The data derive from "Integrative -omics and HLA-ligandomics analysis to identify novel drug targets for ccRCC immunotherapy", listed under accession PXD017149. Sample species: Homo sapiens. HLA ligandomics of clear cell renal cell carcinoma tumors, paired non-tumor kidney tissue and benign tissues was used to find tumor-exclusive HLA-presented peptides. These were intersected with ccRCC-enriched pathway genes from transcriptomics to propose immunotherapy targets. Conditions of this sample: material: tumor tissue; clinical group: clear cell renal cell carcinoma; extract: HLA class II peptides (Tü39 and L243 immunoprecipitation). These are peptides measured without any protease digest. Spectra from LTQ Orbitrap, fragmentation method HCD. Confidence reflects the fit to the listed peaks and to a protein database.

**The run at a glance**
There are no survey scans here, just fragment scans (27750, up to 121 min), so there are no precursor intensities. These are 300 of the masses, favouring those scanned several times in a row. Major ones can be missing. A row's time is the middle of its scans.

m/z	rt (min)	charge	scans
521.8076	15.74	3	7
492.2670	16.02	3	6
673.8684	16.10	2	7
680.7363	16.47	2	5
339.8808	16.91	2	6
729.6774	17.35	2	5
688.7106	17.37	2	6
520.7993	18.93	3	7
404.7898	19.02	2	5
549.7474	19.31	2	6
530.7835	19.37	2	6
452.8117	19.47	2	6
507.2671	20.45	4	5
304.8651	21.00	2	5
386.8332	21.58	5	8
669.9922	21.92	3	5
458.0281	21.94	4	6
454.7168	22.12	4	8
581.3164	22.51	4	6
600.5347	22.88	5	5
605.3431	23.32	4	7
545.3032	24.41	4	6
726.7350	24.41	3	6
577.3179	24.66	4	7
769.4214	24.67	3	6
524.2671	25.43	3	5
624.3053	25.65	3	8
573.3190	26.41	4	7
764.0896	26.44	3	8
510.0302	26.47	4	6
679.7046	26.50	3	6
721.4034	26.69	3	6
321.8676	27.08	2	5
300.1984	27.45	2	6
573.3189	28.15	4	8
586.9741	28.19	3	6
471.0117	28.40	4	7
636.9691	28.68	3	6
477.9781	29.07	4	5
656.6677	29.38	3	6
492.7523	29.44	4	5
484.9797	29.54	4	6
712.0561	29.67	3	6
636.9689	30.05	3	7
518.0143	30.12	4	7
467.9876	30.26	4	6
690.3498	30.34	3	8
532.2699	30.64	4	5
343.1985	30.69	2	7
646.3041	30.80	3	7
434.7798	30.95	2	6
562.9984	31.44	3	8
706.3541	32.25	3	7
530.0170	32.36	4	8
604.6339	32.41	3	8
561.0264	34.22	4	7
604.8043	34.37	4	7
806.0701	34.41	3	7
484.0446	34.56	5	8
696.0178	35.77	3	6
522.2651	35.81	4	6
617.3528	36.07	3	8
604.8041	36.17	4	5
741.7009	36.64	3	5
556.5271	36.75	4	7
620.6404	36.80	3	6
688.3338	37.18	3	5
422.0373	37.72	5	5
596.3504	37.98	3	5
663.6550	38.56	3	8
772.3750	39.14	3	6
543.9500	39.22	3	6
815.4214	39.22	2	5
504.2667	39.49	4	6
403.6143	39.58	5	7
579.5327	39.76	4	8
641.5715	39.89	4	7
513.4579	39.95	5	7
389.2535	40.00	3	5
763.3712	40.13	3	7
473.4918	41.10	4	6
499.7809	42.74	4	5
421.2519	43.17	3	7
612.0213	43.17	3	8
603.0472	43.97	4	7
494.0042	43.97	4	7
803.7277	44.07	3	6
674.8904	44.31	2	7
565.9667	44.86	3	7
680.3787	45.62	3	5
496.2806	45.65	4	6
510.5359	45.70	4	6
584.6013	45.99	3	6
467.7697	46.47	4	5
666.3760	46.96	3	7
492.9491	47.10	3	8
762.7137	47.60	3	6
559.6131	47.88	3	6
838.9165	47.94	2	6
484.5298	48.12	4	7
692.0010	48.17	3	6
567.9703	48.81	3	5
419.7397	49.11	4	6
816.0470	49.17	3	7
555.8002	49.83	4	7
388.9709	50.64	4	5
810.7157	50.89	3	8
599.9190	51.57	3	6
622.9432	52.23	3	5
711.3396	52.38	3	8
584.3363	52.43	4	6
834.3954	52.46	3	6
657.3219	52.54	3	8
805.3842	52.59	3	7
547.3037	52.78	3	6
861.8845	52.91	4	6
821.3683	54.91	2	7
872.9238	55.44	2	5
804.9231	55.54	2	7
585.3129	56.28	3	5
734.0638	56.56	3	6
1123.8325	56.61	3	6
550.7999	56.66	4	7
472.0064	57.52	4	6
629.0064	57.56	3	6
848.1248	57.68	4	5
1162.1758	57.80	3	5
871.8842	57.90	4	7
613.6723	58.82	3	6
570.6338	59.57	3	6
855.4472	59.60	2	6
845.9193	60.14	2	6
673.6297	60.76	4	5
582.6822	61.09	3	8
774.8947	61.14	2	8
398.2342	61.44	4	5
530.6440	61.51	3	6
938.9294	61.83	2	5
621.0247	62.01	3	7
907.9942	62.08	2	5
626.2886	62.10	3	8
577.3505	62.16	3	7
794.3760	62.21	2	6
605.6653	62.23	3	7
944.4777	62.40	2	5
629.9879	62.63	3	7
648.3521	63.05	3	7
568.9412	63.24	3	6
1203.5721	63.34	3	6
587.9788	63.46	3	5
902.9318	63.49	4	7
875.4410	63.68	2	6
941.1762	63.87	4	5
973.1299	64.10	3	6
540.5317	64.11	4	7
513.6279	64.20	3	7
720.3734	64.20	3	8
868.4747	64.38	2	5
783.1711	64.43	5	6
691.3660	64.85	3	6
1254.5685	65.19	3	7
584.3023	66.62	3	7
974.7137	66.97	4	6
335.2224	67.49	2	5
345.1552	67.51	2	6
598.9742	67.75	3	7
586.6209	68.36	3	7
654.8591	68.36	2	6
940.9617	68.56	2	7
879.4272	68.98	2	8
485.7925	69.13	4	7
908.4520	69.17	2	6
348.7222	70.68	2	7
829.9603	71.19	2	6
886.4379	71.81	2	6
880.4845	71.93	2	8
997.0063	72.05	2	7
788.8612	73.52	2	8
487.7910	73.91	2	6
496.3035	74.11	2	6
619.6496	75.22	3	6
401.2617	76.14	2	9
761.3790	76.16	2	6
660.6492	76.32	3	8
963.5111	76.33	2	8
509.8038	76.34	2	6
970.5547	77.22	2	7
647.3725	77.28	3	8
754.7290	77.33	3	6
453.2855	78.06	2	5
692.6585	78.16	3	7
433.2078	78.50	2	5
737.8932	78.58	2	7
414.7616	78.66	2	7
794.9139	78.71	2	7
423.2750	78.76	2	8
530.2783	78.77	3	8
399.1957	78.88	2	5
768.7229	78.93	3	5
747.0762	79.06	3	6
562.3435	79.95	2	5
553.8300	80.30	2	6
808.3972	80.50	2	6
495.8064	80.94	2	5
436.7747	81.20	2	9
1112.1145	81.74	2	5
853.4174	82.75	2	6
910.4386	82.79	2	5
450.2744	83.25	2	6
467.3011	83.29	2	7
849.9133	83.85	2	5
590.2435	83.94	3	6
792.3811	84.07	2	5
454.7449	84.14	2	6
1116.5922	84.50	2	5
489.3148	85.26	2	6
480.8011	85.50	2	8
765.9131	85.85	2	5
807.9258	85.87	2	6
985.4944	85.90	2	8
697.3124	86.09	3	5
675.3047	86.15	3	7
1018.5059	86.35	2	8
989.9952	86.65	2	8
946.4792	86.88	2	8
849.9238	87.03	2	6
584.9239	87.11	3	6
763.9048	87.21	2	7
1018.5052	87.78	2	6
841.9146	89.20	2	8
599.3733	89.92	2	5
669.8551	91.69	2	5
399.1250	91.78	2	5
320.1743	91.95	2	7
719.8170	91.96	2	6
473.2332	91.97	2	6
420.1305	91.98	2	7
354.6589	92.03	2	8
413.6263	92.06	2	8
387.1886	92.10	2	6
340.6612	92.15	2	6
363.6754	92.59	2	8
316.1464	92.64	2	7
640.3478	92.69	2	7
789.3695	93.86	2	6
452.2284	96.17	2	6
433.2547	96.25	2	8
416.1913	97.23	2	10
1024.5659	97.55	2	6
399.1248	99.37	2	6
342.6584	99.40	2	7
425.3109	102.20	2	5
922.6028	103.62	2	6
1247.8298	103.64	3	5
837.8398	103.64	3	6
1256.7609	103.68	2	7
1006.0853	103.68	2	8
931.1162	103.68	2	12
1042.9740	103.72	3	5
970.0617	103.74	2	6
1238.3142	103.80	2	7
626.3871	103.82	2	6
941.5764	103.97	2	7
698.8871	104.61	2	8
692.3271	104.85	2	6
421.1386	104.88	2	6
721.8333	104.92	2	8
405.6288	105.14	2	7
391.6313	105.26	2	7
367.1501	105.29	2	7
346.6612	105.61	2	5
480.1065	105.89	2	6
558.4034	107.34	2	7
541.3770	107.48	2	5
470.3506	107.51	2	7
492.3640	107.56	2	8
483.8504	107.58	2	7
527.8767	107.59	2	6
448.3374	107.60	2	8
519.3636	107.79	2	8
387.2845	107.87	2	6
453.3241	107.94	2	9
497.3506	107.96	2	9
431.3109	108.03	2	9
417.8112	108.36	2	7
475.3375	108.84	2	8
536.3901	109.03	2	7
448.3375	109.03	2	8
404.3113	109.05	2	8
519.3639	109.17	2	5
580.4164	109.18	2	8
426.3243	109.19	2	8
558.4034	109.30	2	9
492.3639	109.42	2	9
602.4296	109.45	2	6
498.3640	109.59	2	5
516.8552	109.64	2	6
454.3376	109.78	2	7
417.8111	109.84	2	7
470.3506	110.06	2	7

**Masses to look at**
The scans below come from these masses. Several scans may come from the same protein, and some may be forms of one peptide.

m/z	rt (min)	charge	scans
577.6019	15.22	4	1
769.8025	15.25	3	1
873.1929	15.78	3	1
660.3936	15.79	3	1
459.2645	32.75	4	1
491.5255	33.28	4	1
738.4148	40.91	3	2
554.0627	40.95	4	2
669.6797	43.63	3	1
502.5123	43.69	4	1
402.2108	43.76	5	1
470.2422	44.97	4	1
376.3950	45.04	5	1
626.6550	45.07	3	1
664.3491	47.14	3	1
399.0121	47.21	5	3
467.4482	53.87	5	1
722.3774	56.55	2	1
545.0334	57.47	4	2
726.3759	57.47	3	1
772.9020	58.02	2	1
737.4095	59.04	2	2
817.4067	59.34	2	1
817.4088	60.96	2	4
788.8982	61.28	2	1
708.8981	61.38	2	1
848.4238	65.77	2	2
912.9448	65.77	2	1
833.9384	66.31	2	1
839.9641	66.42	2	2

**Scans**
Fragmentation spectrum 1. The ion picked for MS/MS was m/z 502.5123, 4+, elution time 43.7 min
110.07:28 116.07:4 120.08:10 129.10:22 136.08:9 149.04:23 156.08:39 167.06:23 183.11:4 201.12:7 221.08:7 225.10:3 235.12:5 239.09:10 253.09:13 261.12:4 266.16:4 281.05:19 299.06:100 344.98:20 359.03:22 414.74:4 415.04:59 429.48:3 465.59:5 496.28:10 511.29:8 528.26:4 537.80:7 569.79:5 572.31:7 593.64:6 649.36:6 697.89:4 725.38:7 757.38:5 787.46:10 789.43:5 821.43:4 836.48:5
Fragment ions: imm H (110.07) | imm F (120.08) | imm Y (136.08) | y1+ (156.08) | a2+ (201.12) | y7++ (414.74) | y8++ (496.28) | int(DHKF) (528.26) | y9-CH4SO++ (537.80) | y9++ (569.79) | y14+++ (593.64) | y12-CH4SO++ (725.38) | y12++ (757.38) | y13-CH4SO++ (789.43) | y13++ (821.43)
Peptide call: LDHKFDLM[+15.9949]YAKRAFVH, probability 0.90
Source protein: Tubulin alpha-1A chain (TUBA1A, Q71U36) (or a close relative)

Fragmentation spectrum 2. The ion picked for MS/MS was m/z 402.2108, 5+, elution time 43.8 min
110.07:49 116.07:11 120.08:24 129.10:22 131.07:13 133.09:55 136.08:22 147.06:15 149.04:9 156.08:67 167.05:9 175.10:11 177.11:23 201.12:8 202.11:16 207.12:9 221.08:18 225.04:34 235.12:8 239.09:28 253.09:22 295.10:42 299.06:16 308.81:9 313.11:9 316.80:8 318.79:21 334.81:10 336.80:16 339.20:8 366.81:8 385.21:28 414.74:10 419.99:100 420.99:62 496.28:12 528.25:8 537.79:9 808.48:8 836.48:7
The same neutral mass as scan 1, in a different charge state and at about the same time. The peaks in common include scan 1's y1+, y7++ and y8++.
Fragment ions: imm H (110.07) | imm F (120.08) | imm Y (136.08) | y1+ (156.08) | a2+ (201.12) | y7++ (414.74) | y8++ (496.28) | int(DHKF) (528.25)
Peptide call: LDHKFDLM[+15.9949]YAKRAFVH, probability 0.60; none of these, probability 0.40
Source protein: Tubulin alpha-1A chain (TUBA1A, Q71U36) (or a close relative), if the peptide is right

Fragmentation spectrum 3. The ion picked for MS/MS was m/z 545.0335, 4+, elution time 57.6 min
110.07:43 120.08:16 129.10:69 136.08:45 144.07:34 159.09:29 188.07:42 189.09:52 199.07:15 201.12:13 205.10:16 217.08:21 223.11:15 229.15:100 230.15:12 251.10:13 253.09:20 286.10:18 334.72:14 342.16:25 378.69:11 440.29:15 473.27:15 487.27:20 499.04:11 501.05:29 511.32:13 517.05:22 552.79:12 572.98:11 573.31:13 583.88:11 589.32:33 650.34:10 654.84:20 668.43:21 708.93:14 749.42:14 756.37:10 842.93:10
Fragment ions: imm H (110.07) | imm F (120.08) | imm Y (136.08) | imm W (159.09) | a2+ (201.12) | y1+ (205.10) | y2+ (342.16) | b6++ (378.69) | y9++ (589.32) | y15+++ (650.34) | y10++ (654.84) | b6+ (756.37)
Peptide call: LDHKFDLMYAKRAFVHW, probability 0.90
Source protein: Tubulin alpha-1A chain (TUBA1A, Q71U36) (or a close relative)

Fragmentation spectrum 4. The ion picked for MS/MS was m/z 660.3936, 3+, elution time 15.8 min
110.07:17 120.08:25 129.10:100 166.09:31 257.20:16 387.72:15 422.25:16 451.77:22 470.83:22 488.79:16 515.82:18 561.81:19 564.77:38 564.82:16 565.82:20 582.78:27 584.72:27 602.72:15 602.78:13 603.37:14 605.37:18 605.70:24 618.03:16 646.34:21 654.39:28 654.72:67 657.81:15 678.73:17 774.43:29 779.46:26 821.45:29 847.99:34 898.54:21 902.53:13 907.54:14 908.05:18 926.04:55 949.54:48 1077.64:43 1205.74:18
Fragment ions: imm H (110.07) | imm F (120.08) | y1+ (166.09) | a3+ (257.20) | b7++ (387.72) | b4+ (422.25) | b8++ (451.77) | b9++ (515.82) | y10++ (603.37) | b6+ (646.34) | parent-H2O+++ (654.39) | parent-NH3+++ (654.72) | b7+ (774.43) | y13++ (779.46) | y7+ (821.45) | y14++ (847.99) | b16-H2O++ (898.54) | b8+ (902.53) | b16++ (907.54) | b16++ isotope (908.05) | y16++ (926.04) | y8+ (949.54) | y9+ (1077.64) | y10+ (1205.74)
Peptide call: KGVHSHKKKKIRTSPTF, probability 0.99
Source protein: Large ribosomal subunit protein uL23 (RPL23A, P62750)

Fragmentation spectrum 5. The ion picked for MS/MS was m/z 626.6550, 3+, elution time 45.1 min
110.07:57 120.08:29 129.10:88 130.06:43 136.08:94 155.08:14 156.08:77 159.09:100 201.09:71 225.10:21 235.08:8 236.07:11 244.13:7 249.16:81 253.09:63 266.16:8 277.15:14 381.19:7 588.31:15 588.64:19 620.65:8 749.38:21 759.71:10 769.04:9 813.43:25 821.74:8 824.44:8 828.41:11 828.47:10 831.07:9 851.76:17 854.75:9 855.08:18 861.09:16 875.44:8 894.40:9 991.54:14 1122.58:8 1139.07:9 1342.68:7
Fragment ions: imm H (110.07) | imm F (120.08) | imm Y (136.08) | y1+ (156.08) | a2+ (225.10) | b2-H2O+ (235.08) | b2+ (253.09) | int(HK) (266.16) | b3+ (381.19) | y14+++ (588.31) | y14+++ isotope (588.64) | parent-H2O+++ (620.65) | y12++ (749.38) | y13++ (813.43) | y7+ (828.47) | y8+ (991.54) | y9+ (1122.58)
Peptide call: DHKFDLMYAKRAFVH, probability 0.90
Source protein: Tubulin alpha-1A chain (TUBA1A, Q71U36) (or a close relative)

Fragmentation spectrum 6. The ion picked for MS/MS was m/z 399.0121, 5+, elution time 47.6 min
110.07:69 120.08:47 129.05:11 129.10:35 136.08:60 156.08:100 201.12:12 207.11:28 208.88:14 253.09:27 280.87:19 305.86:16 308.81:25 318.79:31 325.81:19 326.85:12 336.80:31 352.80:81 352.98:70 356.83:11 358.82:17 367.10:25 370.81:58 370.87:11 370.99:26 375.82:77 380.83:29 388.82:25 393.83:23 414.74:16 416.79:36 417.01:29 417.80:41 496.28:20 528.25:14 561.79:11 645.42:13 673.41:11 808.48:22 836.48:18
Against scan 1, the neutral mass is about 16.00 Da lighter. Recurring here: that scan's y1+, y7++ and y8++. Shifted by that mass, divided by the ion's charge: scan 1's y9++ to 561.79.
Fragment ions: imm H (110.07) | imm F (120.08) | imm Y (136.08) | y1+ (156.08) | a2+ (201.12) | y7++ (414.74) | y8++ (496.28) | int(DHKF) (528.25) | y9++ (561.79)
Peptide call: LDHKFDLMYAKRAFVH, probability 0.90
Source protein: Tubulin alpha-1A chain (TUBA1A, Q71U36) (or a close relative)

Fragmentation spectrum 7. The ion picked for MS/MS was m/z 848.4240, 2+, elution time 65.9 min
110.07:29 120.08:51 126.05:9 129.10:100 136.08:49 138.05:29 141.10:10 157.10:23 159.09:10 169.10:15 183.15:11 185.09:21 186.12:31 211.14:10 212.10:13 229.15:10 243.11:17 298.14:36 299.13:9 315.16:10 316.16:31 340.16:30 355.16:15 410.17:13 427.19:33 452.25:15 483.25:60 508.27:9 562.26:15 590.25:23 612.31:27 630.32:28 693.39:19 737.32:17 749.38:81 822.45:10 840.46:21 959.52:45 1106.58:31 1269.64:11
Fragment ions: imm F (120.08) | imm Y (136.08) | int(PA-CO) (141.10) | a2+ (157.10) | int(PA) (169.10) | int(PL-CO) (183.15) | b2+ (185.09) | int(GK) (186.12) | int(PL) (211.14) | int(PN) (212.10) | int(NQ) (243.11) | int(PAE) (298.14) | b3+ (299.13) | int(EGK) (315.16) | int(PNQ) (340.16) | int(PAEG) (355.16) | b4-NH3+ (410.17) | b4+ (427.19) | y4+ (452.25) | int(PAEGK) (483.25) | int(PLPAE) (508.27) | a5+ (562.26) | b5+ (590.25) | int(PAEGKF) (630.32) | b6+ (737.32) | y7+ (749.38) | y9+ (959.52) | y10+ (1106.58) | y11+ (1269.64)
Peptide call: SPNQYFPLPAEGKFT, probability 0.99
Source protein: Target of Nesh-SH3 (ABI3BP, Q7Z7G0)

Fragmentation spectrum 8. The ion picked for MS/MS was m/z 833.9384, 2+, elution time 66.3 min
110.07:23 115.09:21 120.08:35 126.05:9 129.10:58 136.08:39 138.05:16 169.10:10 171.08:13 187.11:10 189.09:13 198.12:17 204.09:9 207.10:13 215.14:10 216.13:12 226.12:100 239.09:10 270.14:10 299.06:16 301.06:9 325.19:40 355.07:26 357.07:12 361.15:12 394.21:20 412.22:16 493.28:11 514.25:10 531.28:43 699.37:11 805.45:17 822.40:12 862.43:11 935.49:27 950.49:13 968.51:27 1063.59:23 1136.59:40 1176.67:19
Fragment ions: imm F (120.08) | imm Y (136.08) | y2-H2O+ (189.09) | b2-H2O+ (198.12) | y2+ (207.10) | b2+ (216.13) | int(PQV) (325.19) | int(PAPQ) (394.21) | int(PQVS) (412.22) | int(PAPQV) (493.28) | y5-NH3+ (514.25) | y5+ (531.28) | y7+ (699.37) | b7+ (805.45) | y8+ (862.43) | b8-H2O+ (950.49) | b8+ (968.51) | b10+ (1136.59)
Peptide call: SKLEFSIYPAPQVST, probability 0.90
Source protein: Tubulin alpha-1A chain (TUBA1A, Q71U36) (or a close relative)

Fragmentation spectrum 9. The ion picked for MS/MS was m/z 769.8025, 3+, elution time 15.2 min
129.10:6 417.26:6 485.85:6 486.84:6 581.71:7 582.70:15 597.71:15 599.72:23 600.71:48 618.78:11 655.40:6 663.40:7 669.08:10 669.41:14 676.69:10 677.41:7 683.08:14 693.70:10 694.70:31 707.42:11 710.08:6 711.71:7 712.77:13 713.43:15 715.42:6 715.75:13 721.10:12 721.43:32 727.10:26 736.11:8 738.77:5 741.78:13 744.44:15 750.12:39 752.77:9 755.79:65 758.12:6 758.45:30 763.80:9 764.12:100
Fragment ions: y1-H2O+ (129.10) | y3+ (417.26) | parent-H2O+++ (763.80) | parent-NH3+++ (764.12)
Peptide call: RLRRQPKYPRKSAPRRNK, probability 0.60; none of these, probability 0.40
Source protein: Large ribosomal subunit protein uL23 (RPL23A, P62750), if the peptide is right

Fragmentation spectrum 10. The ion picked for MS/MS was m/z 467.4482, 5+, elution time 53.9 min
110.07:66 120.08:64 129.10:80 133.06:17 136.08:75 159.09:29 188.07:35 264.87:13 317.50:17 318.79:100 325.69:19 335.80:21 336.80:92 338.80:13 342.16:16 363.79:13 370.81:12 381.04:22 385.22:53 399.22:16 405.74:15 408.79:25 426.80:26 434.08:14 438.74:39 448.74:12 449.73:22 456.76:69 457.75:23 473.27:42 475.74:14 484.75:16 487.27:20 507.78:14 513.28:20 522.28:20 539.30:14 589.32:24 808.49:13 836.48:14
Fragment ions: imm H (110.07) | imm F (120.08) | imm Y (136.08) | imm W (159.09) | b5++ (325.69) | y2+ (342.16) | b3+ (385.22) | b6++ (399.22) | y8++ (507.78) | b8++ (513.28) | b4+ (522.28) | y9++ (589.32)
Peptide call: RLDHKFDLMYAKRAFVHW, probability 0.90
Source protein: Tubulin alpha-1A chain (TUBA1A, Q71U36) (or a close relative)

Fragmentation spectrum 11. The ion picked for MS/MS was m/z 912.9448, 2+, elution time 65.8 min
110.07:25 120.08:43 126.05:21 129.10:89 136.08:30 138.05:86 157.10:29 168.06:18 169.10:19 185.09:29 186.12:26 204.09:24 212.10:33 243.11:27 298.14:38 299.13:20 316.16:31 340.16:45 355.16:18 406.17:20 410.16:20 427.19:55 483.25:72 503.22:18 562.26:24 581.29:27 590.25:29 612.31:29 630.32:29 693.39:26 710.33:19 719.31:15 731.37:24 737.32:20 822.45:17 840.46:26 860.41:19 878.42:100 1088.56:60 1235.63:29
Against scan 7, the neutral mass is about 129.04 Da heavier. Recurring here: that scan's b2+, b3+, b4+, b5+ and b6+. Moved by the same mass: scan 7's y4+ to 581.29 (y5+ here), y7+ to 878.42 (y8+ here), y9+ to 1088.56 (y10+ here), y10+ to 1235.63 (y11+ here).
Fragment ions: imm F (120.08) | imm Y (136.08) | a2+ (157.10) | int(PA) (169.10) | b2+ (185.09) | int(GK) (186.12) | int(PN) (212.10) | int(NQ) (243.11) | int(PAE) (298.14) | b3+ (299.13) | int(PNQ) (340.16) | int(PAEG) (355.16) | int(NQY) (406.17) | b4-NH3+ (410.16) | b4+ (427.19) | int(PAEGK) (483.25) | int(PNQY) (503.22) | a5+ (562.26) | y5+ (581.29) | b5+ (590.25) | int(PAEGKF) (630.32) | y6+ (710.33) | b6-H2O+ (719.31) | b6+ (737.32) | y8-H2O+ (860.41) | y8+ (878.42) | y10+ (1088.56) | y11+ (1235.63)
Peptide call: SPNQYFPLPAEGKFTE, probability 0.99
Source protein: Target of Nesh-SH3 (ABI3BP, Q7Z7G0)

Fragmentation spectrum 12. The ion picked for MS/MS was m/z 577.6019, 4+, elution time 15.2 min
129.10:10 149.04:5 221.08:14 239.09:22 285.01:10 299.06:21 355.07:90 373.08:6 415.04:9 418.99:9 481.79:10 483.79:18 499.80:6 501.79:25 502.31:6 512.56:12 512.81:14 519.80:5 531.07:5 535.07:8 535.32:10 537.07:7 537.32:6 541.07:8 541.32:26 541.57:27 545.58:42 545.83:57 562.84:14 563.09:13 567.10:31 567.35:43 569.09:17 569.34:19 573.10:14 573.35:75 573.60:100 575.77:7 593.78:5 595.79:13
Fragment ions: y1-H2O+ (129.10) | b8-NH3++ (541.32) | parent-H2O++++ (573.10) | parent-NH3++++ (573.35) | parent-NH3++++ isotope (573.60)
Peptide call: RLRRQPKYPRKSAPRRNK, probability 0.60; none of these, probability 0.40
Source protein: Large ribosomal subunit protein uL23 (RPL23A, P62750), if the peptide is right

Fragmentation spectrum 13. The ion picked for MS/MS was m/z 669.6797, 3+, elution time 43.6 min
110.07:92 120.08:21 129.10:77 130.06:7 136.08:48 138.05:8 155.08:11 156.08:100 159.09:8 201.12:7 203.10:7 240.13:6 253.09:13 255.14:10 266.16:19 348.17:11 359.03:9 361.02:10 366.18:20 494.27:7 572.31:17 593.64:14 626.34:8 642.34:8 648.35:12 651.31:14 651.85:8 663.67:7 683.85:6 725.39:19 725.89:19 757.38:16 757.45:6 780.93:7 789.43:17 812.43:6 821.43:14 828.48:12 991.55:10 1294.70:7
The same neutral mass as scan 1, in a different charge state and at about the same time. Shared peaks include scan 1's y1+, y12++, y13++ and y14+++.
Fragment ions: imm H (110.07) | imm F (120.08) | imm Y (136.08) | y1+ (156.08) | a2+ (201.12) | int(DH) (253.09) | y2+ (255.14) | int(HK) (266.16) | b3-H2O+ (348.17) | b3+ (366.18) | b4+ (494.27) | y14+++ (593.64) | y10++ (626.34) | parent-CH4SO+++ (648.35) | y11-CH4SO++ (651.85) | parent-H2O+++ (663.67) | y11++ (683.85) | y12-CH4SO++ (725.39) | y12-CH4SO++ isotope (725.89) | y12++ (757.38) | y6+ (757.45) | y13-CH4SO++ (789.43) | y13-H2O++ (812.43) | y13++ (821.43) | y7+ (828.48) | y8+ (991.55)
Peptide call: LDHKFDLM[+15.9949]YAKRAFVH, probability 0.99
Source protein: Tubulin alpha-1A chain (TUBA1A, Q71U36) (or a close relative)

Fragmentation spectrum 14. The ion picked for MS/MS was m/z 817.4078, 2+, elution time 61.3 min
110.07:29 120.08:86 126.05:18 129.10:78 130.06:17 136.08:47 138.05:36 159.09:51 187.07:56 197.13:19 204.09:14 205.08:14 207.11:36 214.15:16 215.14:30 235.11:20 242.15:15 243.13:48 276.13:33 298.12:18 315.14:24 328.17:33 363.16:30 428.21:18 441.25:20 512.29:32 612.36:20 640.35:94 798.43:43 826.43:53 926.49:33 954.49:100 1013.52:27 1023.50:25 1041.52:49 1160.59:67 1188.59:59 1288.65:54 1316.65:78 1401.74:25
Fragment ions: imm F (120.08) | imm W (159.09) | y2-H2O+ (187.07) | y2+ (205.08) | int(SF-CO) (207.11) | int(QL-CO) (214.15) | int(LE-CO) (215.14) | int(SF) (235.11) | int(QL) (242.15) | int(LE) (243.13) | int(FQ) (276.13) | int(QW) (315.14) | b3+ (328.17) | int(QSF) (363.16) | y4-H2O+ (428.21) | b4+ (441.25) | b5+ (512.29) | a6+ (612.36) | b6+ (640.35) | a7+ (798.43) | b7+ (826.43) | a8+ (926.49) | b8+ (954.49) | a9+ (1013.52) | b9-H2O+ (1023.50) | b9+ (1041.52) | a10+ (1160.59) | b10+ (1188.59) | a11+ (1288.65) | b11+ (1316.65)
Peptide call: GNRIAQWQSFQLEG, probability 0.99
Source protein: Alpha-2-macroglobulin (A2M, P01023)

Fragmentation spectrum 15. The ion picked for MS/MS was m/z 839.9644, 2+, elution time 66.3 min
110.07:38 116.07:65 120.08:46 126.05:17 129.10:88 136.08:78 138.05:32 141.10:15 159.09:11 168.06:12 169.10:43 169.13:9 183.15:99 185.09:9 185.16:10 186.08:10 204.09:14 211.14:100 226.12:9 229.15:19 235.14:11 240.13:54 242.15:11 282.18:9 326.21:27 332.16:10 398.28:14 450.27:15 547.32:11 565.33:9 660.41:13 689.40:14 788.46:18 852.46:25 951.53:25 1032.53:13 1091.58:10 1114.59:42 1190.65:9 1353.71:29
Fragment ions: y1+ (116.07) | imm Y (136.08) | y2-H2O+ (211.14) | y2+ (229.15) | a2+ (235.14) | int(PAA) (240.13) | int(APL) (282.18) | y3+ (326.21) | int(YPA) (332.16) | int(KGVI) (398.28) | int(PAAPL) (450.27) | b5+ (547.32) | y6+ (565.33) | b6+ (660.41) | b7+ (788.46) | b8+ (951.53) | b9+ (1114.59) | b12+ (1353.71)
Peptide call: YVKGVIQYYPAAPLP, probability 0.99
Source protein: Galactokinase (GALK1, P51570)

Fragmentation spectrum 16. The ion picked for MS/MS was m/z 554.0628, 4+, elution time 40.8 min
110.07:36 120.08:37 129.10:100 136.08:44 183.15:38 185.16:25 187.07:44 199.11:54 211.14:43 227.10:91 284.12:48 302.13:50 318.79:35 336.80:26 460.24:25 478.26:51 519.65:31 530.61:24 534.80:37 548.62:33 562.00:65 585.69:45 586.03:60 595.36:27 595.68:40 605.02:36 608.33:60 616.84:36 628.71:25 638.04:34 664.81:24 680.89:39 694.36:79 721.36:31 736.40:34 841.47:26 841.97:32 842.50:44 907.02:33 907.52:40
Fragment ions: imm H (110.07) | y2-H2O+ (187.07) | y3-H2O+ (284.12) | y3+ (302.13) | b8++ (460.24) | b15+++ (562.00) | b11++ (616.84) | b17+++ (638.04) | b12++ (680.89) | b15++ (842.50)
Peptide call: VPEHGRKDTVIKPLLVEPEG, probability 0.90
Source protein: Alpha-2-macroglobulin (A2M, P01023)

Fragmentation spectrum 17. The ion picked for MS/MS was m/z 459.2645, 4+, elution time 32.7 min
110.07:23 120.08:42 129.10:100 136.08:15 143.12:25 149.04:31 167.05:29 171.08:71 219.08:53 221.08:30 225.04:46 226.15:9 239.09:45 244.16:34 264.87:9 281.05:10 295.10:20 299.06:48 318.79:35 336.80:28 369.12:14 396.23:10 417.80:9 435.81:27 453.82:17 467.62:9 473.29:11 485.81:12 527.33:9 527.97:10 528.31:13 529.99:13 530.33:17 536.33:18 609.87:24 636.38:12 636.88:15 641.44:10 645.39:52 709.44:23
Fragment ions: imm F (120.08) | y1-H2O+ (129.10) | a2+ (219.08) | y2-H2O+ (226.15) | y2+ (244.16) | y12+++ (473.29) | y8++ (485.81) | y9-H2O++ (527.33) | y14+++ (529.99) | y14+++ isotope (530.33) | y9++ (536.33) | y10++ (609.87) | y11-H2O++ (636.38) | y11-H2O++ isotope (636.88) | y5+ (641.44) | y11++ (645.39) | y12++ (709.44)
Peptide call: DMGLKAFTNSKIRKPK, probability 0.99
Source protein: Alpha-2-macroglobulin (A2M, P01023)

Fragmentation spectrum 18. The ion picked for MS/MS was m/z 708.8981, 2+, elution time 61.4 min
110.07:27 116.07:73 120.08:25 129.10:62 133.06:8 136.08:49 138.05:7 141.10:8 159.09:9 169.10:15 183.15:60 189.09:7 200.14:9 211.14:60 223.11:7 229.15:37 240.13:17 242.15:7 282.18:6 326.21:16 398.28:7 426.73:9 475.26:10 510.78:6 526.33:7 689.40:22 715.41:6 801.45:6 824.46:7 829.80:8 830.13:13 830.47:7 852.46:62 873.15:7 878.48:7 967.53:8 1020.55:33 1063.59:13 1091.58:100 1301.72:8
Relative to scan 15, the neutral mass is about 262.13 Da lighter. The peaks in common include scan 15's y1+, y2+ and y3+. Moved by the same mass: that scan's b6+ to 398.28 (b4+ here), b7+ to 526.33 (b5+ here), b8+ to 689.40 (b6+ here), b9+ to 852.46 (b7+ here), b12+ to 1091.58 (b10+ here).
Fragment ions: y1+ (116.07) | imm Y (136.08) | b2-NH3+ (169.10) | y2-H2O+ (211.14) | y2+ (229.15) | int(PAA) (240.13) | int(IQ) (242.15) | int(APL) (282.18) | y3+ (326.21) | b4+ (398.28) | b7++ (426.73) | b8++ (475.26) | b9++ (510.78) | b5+ (526.33) | b6+ (689.40) | a7+ (824.46) | b7+ (852.46) | b9+ (1020.55) | a10+ (1063.59) | b10+ (1091.58) | b12+ (1301.72)
Peptide call: KGVIQYYPAAPLP, probability 0.99
Source protein: Galactokinase (GALK1, P51570)

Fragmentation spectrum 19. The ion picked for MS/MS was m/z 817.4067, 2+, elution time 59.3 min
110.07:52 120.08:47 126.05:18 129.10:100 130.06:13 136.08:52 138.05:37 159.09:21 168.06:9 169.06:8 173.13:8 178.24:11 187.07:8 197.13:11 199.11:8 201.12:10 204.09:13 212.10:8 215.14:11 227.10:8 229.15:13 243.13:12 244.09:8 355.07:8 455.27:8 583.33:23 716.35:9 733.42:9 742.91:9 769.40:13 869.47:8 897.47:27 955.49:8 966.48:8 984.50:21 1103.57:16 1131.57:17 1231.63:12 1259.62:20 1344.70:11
Fragment ions: imm F (120.08) | imm W (159.09) | y3-H2O+ (244.09) | b4+ (455.27) | b5+ (583.33) | b6+ (769.40) | a7+ (869.47) | b7+ (897.47) | b8-H2O+ (966.48) | b8+ (984.50) | a9+ (1103.57) | b9+ (1131.57) | a10+ (1231.63) | b10+ (1259.62)
Peptide call: NRIAQWQSFQLEGG, probability 0.99
Source protein: Alpha-2-macroglobulin (A2M, P01023)

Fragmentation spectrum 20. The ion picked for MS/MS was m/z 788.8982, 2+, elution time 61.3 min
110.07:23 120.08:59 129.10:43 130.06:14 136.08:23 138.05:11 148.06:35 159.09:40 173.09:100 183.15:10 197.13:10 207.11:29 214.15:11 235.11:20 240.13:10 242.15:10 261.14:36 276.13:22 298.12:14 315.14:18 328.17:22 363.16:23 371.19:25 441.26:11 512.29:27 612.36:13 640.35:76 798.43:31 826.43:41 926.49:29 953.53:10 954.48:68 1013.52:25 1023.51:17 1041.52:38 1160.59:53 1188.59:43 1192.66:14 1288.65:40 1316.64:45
Compared with scan 14, the neutral mass is about 57.02 Da lighter. Shared peaks include scan 14's b4+, b5+, b6+, b7+, b8+, b9+, b10+ and b11+. Moved by the same mass: scan 14's y2+ to 148.06 (y1+ here).
Fragment ions: imm F (120.08) | y1+ (148.06) | imm W (159.09) | int(SF-CO) (207.11) | int(QL-CO) (214.15) | int(SF) (235.11) | int(QL) (242.15) | y2+ (261.14) | int(FQ) (276.13) | int(QW) (315.14) | b3+ (328.17) | int(QSF) (363.16) | y3-H2O+ (371.19) | b4+ (441.26) | b5+ (512.29) | a6+ (612.36) | b6+ (640.35) | a7+ (798.43) | b7+ (826.43) | a8+ (926.49) | b8+ (954.48) | a9+ (1013.52) | b9-H2O+ (1023.51) | b9+ (1041.52) | a10+ (1160.59) | b10+ (1188.59) | a11+ (1288.65) | b11+ (1316.64)
Peptide call: GNRIAQWQSFQLE, probability 0.99
Source protein: Alpha-2-macroglobulin (A2M, P01023)

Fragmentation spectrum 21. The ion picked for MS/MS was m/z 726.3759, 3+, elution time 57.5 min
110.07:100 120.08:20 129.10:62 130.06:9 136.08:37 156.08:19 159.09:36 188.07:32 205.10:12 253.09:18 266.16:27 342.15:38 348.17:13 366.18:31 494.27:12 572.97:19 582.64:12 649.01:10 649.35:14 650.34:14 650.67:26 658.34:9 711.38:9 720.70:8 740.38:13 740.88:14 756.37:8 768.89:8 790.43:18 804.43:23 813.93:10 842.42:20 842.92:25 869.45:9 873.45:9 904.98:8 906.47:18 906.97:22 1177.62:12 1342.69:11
The same neutral mass as scan 3, in a different charge state and at about the same time. The peaks in common include scan 3's b6+, y1+, y2+ and y15+++.
Fragment ions: imm H (110.07) | imm F (120.08) | imm Y (136.08) | imm W (159.09) | y1+ (205.10) | int(DH) (253.09) | int(HK) (266.16) | y2+ (342.15) | b3-H2O+ (348.17) | b3+ (366.18) | b4+ (494.27) | y15+++ (650.34) | y15+++ isotope (650.67) | y11++ (711.38) | parent-NH3+++ (720.70) | b6+ (756.37) | y12++ (768.89) | y13++ (842.42) | y13++ isotope (842.92) | b7+ (869.45) | y14++ (906.47) | y14++ isotope (906.97) | y9+ (1177.62)
Peptide call: LDHKFDLMYAKRAFVHW, probability 0.99
Source protein: Tubulin alpha-1A chain (TUBA1A, Q71U36) (or a close relative)

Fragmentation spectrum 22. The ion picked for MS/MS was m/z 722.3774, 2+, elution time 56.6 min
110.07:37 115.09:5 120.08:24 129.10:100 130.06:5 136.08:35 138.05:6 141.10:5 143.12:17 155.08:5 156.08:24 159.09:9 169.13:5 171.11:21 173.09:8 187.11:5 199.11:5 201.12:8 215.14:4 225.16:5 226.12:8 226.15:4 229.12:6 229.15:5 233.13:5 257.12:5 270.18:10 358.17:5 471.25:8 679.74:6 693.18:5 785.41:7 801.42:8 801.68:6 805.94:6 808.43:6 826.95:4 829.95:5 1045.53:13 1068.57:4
Fragment ions: imm H (110.07) | imm Y (136.08) | a2+ (143.12) | y1+ (156.08) | b2+ (171.11) | int(SI) (201.12) | int(LT) (215.14) | int(VE) (229.12) | y2+ (257.12) | b3+ (270.18) | y3+ (358.17) | y4+ (471.25) | y7+ (785.41) | y9+ (1045.53) | b10-H2O+ (1068.57)
Peptide call: AVVEPYNSILTTH, probability 0.99
Source protein: Tubulin alpha-1A chain (TUBA1A, Q71U36) (or a close relative)

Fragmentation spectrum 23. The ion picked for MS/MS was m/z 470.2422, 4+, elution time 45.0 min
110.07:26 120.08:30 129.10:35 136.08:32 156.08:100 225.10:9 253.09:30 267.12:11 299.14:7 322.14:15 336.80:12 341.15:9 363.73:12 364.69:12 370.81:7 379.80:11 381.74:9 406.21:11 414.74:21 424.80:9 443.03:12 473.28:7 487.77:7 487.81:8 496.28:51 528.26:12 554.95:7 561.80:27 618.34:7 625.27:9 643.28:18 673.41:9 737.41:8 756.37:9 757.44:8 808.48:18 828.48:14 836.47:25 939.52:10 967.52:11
Same neutral mass as scan 5, in a different charge state and at about the same time. The peaks in common include scan 5's b2+, y1+ and y7+.
Fragment ions: imm H (110.07) | imm F (120.08) | imm Y (136.08) | y1+ (156.08) | a2+ (225.10) | b2+ (253.09) | b5++ (322.14) | y7++ (414.74) | y8-NH3++ (487.77) | y8++ (496.28) | b4+ (528.26) | y9++ (561.80) | y10++ (618.34) | b5-H2O+ (625.27) | b5+ (643.28) | b6+ (756.37) | y6+ (757.44) | y7+ (828.48)
Peptide call: DHKFDLMYAKRAFVH, probability 0.99
Source protein: Tubulin alpha-1A chain (TUBA1A, Q71U36) (or a close relative)

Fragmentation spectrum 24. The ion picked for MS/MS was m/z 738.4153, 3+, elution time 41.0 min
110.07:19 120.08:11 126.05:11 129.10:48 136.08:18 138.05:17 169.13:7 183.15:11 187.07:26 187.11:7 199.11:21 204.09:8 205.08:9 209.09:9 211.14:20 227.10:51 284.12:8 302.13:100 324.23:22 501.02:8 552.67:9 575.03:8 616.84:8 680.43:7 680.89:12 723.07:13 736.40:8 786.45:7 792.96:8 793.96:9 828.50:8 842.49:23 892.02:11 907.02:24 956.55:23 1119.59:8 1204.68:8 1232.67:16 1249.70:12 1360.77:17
The same neutral mass as scan 16, in a different charge state and at about the same time. The peaks in common include scan 16's b11++, b12++, b15++ and y3+.
Fragment ions: imm H (110.07) | a2+ (169.13) | int(PL-CO) (183.15) | y2-H2O+ (187.07) | int(PE-CO) (199.11) | y2+ (205.08) | int(PE-H2O) (209.09) | int(PL) (211.14) | int(PE) (227.10) | y3-H2O+ (284.12) | y3+ (302.13) | int(PLL) (324.23) | b11++ (616.84) | b12++ (680.89) | b15++ (842.49) | b16++ (892.02) | b17++ (956.55) | b10+ (1119.59) | a11+ (1204.68) | b11+ (1232.67) | b12+ (1360.77)
Peptide call: VPEHGRKDTVIKPLLVEPEG, probability 0.90
Source protein: Alpha-2-macroglobulin (A2M, P01023)

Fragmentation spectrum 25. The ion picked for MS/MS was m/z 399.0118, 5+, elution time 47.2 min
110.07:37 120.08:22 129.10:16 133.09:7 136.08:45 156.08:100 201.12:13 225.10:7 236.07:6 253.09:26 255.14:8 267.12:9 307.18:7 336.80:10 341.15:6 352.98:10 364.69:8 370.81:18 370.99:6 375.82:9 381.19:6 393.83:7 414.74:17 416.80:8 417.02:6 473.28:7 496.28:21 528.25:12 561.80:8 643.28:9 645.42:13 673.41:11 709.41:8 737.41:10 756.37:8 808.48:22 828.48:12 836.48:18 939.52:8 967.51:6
The same precursor as scan 6 and at about the same time. The peaks in common include scan 6's y1+, y7++, y8++ and y9++.
Fragment ions: imm H (110.07) | imm F (120.08) | imm Y (136.08) | y1+ (156.08) | a2+ (201.12) | int(DH-CO) (225.10) | int(DH) (253.09) | y2+ (255.14) | int(DHK) (381.19) | y7++ (414.74) | y8++ (496.28) | int(DHKF) (528.25) | y9++ (561.80) | b6+ (756.37) | y7+ (828.48)
Peptide call: LDHKFDLMYAKRAFVH, probability 0.90
Source protein: Tubulin alpha-1A chain (TUBA1A, Q71U36) (or a close relative)

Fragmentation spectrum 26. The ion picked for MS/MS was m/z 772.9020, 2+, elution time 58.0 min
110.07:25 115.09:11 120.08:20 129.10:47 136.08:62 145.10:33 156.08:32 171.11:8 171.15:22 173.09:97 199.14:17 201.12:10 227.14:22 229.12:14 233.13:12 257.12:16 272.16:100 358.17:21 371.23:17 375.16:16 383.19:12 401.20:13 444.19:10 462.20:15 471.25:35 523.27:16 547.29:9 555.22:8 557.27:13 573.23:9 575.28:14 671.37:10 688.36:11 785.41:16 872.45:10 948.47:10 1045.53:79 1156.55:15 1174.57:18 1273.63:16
Relative to scan 22, this peptide measures about 101.05 Da heavier. The peaks in common include scan 22's y1+, y2+, y3+, y4+, y7+ and y9+. Moved by the same mass: that scan's b2+ to 272.16 (b3+ here), b3+ to 371.23 (b4+ here).
Fragment ions: imm H (110.07) | imm Y (136.08) | a2+ (145.10) | y1+ (156.08) | int(AV) (171.11) | int(VV-CO) (171.15) | b2+ (173.09) | int(VV) (199.14) | int(SI) (201.12) | int(VE) (229.12) | y2+ (257.12) | b3+ (272.16) | y3+ (358.17) | b4+ (371.23) | int(PYN) (375.16) | int(PYNS) (462.20) | y4+ (471.25) | y9++ (523.27) | int(PYNSI) (575.28) | y6+ (671.37) | int(PYNSIL) (688.36) | y7+ (785.41) | y8+ (948.47) | y9+ (1045.53) | y10-H2O+ (1156.55) | y10+ (1174.57) | y11+ (1273.63)
Peptide call: TAVVEPYNSILTTH, probability 0.99
Source protein: Tubulin alpha-1A chain (TUBA1A, Q71U36) (or a close relative)

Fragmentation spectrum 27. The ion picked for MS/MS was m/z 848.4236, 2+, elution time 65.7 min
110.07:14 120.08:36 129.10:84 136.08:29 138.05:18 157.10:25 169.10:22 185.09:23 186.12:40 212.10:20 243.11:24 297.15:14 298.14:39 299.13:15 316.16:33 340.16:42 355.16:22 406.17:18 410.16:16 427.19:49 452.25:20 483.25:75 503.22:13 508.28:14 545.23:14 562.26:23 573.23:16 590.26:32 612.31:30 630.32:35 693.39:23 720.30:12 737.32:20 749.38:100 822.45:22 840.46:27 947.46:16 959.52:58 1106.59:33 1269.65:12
The same precursor as scan 7 and at about the same time. Shared peaks include that scan's b4+, b5+, b6+, y4+, y7+, y9+, y10+ and y11+.
Fragment ions: imm F (120.08) | imm Y (136.08) | a2+ (157.10) | int(PA) (169.10) | b2+ (185.09) | int(GK) (186.12) | int(PN) (212.10) | int(NQ) (243.11) | int(PAE) (298.14) | b3+ (299.13) | int(PNQ) (340.16) | int(PAEG) (355.16) | int(NQY) (406.17) | b4-NH3+ (410.16) | b4+ (427.19) | y4+ (452.25) | int(PAEGK) (483.25) | int(PNQY) (503.22) | int(PLPAE) (508.28) | a5+ (562.26) | b5-NH3+ (573.23) | b5+ (590.26) | int(PAEGKF) (630.32) | b6-NH3+ (720.30) | b6+ (737.32) | y7+ (749.38) | b8+ (947.46) | y9+ (959.52) | y10+ (1106.59) | y11+ (1269.65)
Peptide call: SPNQYFPLPAEGKFT, probability 0.99
Source protein: Target of Nesh-SH3 (ABI3BP, Q7Z7G0)

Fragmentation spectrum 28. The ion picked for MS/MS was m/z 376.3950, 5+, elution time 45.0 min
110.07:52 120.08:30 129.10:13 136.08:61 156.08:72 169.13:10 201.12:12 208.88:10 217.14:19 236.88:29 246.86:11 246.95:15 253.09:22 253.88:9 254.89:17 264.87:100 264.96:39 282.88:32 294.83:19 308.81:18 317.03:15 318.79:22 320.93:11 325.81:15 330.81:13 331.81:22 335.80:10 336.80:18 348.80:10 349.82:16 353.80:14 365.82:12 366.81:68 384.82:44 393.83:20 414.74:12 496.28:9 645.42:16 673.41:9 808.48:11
The same neutral mass as scan 23, in a different charge state and at about the same time. Shared peaks include that scan's b2+, y1+, y7++ and y8++.
Fragment ions: imm H (110.07) | imm F (120.08) | imm Y (136.08) | y1+ (156.08) | b2+ (253.09) | y7++ (414.74) | y8++ (496.28)
Peptide call: DHKFDLMYAKRAFVH, probability 0.90
Source protein: Tubulin alpha-1A chain (TUBA1A, Q71U36) (or a close relative)

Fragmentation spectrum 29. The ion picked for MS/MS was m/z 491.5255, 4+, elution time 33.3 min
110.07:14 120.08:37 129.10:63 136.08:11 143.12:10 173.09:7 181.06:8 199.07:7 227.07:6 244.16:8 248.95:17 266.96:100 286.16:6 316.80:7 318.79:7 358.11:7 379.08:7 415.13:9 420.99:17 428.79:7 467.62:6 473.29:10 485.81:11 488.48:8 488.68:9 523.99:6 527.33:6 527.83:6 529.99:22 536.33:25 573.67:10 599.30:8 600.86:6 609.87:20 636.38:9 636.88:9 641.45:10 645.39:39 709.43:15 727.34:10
Against scan 17, this peptide measures about 129.04 Da heavier. Recurring here: that scan's y5+, y8++, y9++, y10++, y11++, y12++, y12+++ and y14+++.
Fragment ions: imm F (120.08) | y1-H2O+ (129.10) | b2-H2O+ (227.07) | y2+ (244.16) | b3-H2O+ (358.11) | b4-H2O+ (415.13) | y7++ (428.79) | y12+++ (473.29) | y8++ (485.81) | y9-H2O++ (527.33) | y9-NH3++ (527.83) | y14+++ (529.99) | y9++ (536.33) | y15+++ (573.67) | y10-H2O++ (600.86) | y10++ (609.87) | y11-H2O++ (636.38) | y11-NH3++ (636.88) | y5+ (641.45) | y11++ (645.39) | y12++ (709.43) | b7-H2O+ (727.34)
Peptide call: EDMGLKAFTNSKIRKPK, probability 0.99
Source protein: Alpha-2-macroglobulin (A2M, P01023)

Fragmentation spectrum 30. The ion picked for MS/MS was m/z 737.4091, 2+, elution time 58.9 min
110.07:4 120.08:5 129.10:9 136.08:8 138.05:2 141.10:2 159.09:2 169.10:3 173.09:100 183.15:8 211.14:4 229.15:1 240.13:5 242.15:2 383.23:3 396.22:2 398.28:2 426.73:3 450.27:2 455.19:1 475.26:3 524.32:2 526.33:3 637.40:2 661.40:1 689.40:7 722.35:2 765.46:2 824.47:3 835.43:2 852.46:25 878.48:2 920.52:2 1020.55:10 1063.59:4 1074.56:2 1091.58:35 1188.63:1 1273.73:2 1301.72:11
Compared with scan 18, the neutral mass is about 57.02 Da heavier. Recurring here: that scan's b5+, b6+, b7+, b7++, b8++, b9+, b10+ and b12+. Shifted by that mass: scan 18's y1+ to 173.09 (y2+ here), y3+ to 383.23 (y4+ here).
Fragment ions: imm Y (136.08) | b2-NH3+ (169.10) | y2+ (173.09) | int(PL-CO) (183.15) | int(PL) (211.14) | int(PAA) (240.13) | int(IQ) (242.15) | y4+ (383.23) | b4+ (398.28) | b7++ (426.73) | int(PAAPL) (450.27) | int(QYY) (455.19) | b8++ (475.26) | b5+ (526.33) | a6+ (661.40) | b6+ (689.40) | a7+ (824.47) | b7-NH3+ (835.43) | b7+ (852.46) | b9+ (1020.55) | a10+ (1063.59) | b10-NH3+ (1074.56) | b10+ (1091.58) | b11+ (1188.63) | a12+ (1273.73) | b12+ (1301.72)
Peptide call: KGVIQYYPAAPLPG, probability 0.99
Source protein: Galactokinase (GALK1, P51570)

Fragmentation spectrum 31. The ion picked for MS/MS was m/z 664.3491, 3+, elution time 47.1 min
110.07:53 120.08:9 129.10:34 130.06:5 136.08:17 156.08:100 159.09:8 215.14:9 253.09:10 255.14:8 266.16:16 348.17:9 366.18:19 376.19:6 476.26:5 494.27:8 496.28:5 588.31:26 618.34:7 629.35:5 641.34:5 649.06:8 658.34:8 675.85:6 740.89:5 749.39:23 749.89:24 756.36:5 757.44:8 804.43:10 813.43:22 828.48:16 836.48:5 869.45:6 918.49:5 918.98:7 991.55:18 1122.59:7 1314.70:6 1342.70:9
Same neutral mass as scan 25, in a different charge state and at about the same time. Shared peaks include that scan's b6+, y1+, y2+, y7+ and y8++.
Fragment ions: imm H (110.07) | imm F (120.08) | imm Y (136.08) | y1+ (156.08) | int(DH) (253.09) | y2+ (255.14) | int(HK) (266.16) | b3-H2O+ (348.17) | b3+ (366.18) | int(FDL) (376.19) | b4-H2O+ (476.26) | b4+ (494.27) | y8++ (496.28) | y14+++ (588.31) | y10++ (618.34) | y5+ (629.35) | b5+ (641.34) | parent-H2O+++ (658.34) | y11++ (675.85) | y12++ (749.39) | y12++ isotope (749.89) | b6+ (756.36) | y6+ (757.44) | y13-H2O++ (804.43) | y13++ (813.43) | y7+ (828.48) | b7+ (869.45) | b15++ (918.49) | b15++ isotope (918.98) | y8+ (991.55) | y9+ (1122.59)
Peptide call: LDHKFDLMYAKRAFVH, probability 0.99
Source protein: Tubulin alpha-1A chain (TUBA1A, Q71U36) (or a close relative)

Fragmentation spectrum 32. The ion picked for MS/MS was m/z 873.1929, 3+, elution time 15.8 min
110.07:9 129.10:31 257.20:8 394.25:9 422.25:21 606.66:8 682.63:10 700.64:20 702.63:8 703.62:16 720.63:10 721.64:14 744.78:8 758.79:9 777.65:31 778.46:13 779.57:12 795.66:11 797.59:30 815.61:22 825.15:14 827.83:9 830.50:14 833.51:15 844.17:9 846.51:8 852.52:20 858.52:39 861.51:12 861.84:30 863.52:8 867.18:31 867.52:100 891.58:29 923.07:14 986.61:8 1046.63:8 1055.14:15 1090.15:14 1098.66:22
Fragment ions: imm H (110.07) | a3+ (257.20) | a4+ (394.25) | b4+ (422.25) | y19+++ (778.46) | y14++ (858.52) | parent-H2O+++ (867.18) | parent-NH3+++ (867.52) | y16++ (986.61) | y17-NH3++ (1046.63) | y17++ (1055.14) | y18-NH3++ (1090.15) | y18++ (1098.66)
Peptide call: KGVHSHKKKKIRTSPTFRRPKT, probability 0.60; none of these, probability 0.40
Source protein: Large ribosomal subunit protein uL23 (RPL23A, P62750), if the peptide is right

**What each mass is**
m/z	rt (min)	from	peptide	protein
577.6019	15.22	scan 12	RLRRQPKYPRKSAPRRNK (uncertain)	RPL23A, if the peptide is right
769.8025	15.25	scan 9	RLRRQPKYPRKSAPRRNK (uncertain)	RPL23A, if the peptide is right
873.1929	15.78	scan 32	KGVHSHKKKKIRTSPTFRRPKT (uncertain)	RPL23A, if the peptide is right
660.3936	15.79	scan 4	KGVHSHKKKKIRTSPTF	RPL23A
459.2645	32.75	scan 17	DMGLKAFTNSKIRKPK	A2M
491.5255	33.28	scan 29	EDMGLKAFTNSKIRKPK	A2M
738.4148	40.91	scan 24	VPEHGRKDTVIKPLLVEPEG	A2M
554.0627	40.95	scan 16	VPEHGRKDTVIKPLLVEPEG	A2M
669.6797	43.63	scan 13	LDHKFDLM[+15.9949]YAKRAFVH	TUBA1A (or a close relative)
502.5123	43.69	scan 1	LDHKFDLM[+15.9949]YAKRAFVH	TUBA1A (or a close relative)
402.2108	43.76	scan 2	LDHKFDLM[+15.9949]YAKRAFVH (uncertain)	TUBA1A (or a close relative), if the peptide is right
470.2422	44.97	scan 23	DHKFDLMYAKRAFVH	TUBA1A (or a close relative)
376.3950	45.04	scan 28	DHKFDLMYAKRAFVH	TUBA1A (or a close relative)
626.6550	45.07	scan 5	DHKFDLMYAKRAFVH	TUBA1A (or a close relative)
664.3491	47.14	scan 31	LDHKFDLMYAKRAFVH	TUBA1A (or a close relative)
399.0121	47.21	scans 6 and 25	LDHKFDLMYAKRAFVH	TUBA1A (or a close relative)
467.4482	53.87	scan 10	RLDHKFDLMYAKRAFVHW	TUBA1A (or a close relative)
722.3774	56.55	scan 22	AVVEPYNSILTTH	TUBA1A (or a close relative)
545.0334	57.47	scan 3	LDHKFDLMYAKRAFVHW	TUBA1A (or a close relative)
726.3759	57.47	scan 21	LDHKFDLMYAKRAFVHW	TUBA1A (or a close relative)
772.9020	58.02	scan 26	TAVVEPYNSILTTH	TUBA1A (or a close relative)
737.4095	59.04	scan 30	KGVIQYYPAAPLPG	GALK1
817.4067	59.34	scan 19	NRIAQWQSFQLEGG	A2M
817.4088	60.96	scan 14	GNRIAQWQSFQLEG	A2M
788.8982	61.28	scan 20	GNRIAQWQSFQLE	A2M
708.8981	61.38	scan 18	KGVIQYYPAAPLP	GALK1
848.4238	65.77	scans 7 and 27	SPNQYFPLPAEGKFT	ABI3BP
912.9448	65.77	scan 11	SPNQYFPLPAEGKFTE	ABI3BP
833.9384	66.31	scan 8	SKLEFSIYPAPQVST	TUBA1A (or a close relative)
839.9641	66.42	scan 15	YVKGVIQYYPAAPLP	GALK1

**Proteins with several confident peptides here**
- Scans 1, 3, 5, 6, 8, 10, 13, 21, 22, 23, 25, 26, 28 and 31: 7 peptides of Tubulin alpha-1A chain (TUBA1A, Q71U36). These scans cover residues 165-192 and 390-407 of its 451 residues. Each could also come from a close relative. Scan 2 may belong here too.
- Scans 7, 11 and 27: 2 peptides of Target of Nesh-SH3 (ABI3BP, Q7Z7G0). These scans cover residues 68-83 of its 1068 residues.
- Scans 14, 16, 17, 19, 20, 24 and 29: 6 peptides of Alpha-2-macroglobulin (A2M, P01023). These scans cover residues 172-186, 671-687 and 890-909 of its 1474 residues.
- Scans 15, 18 and 30: 3 peptides of Galactokinase (GALK1, P51570). These scans cover residues 109-124 of its 392 residues.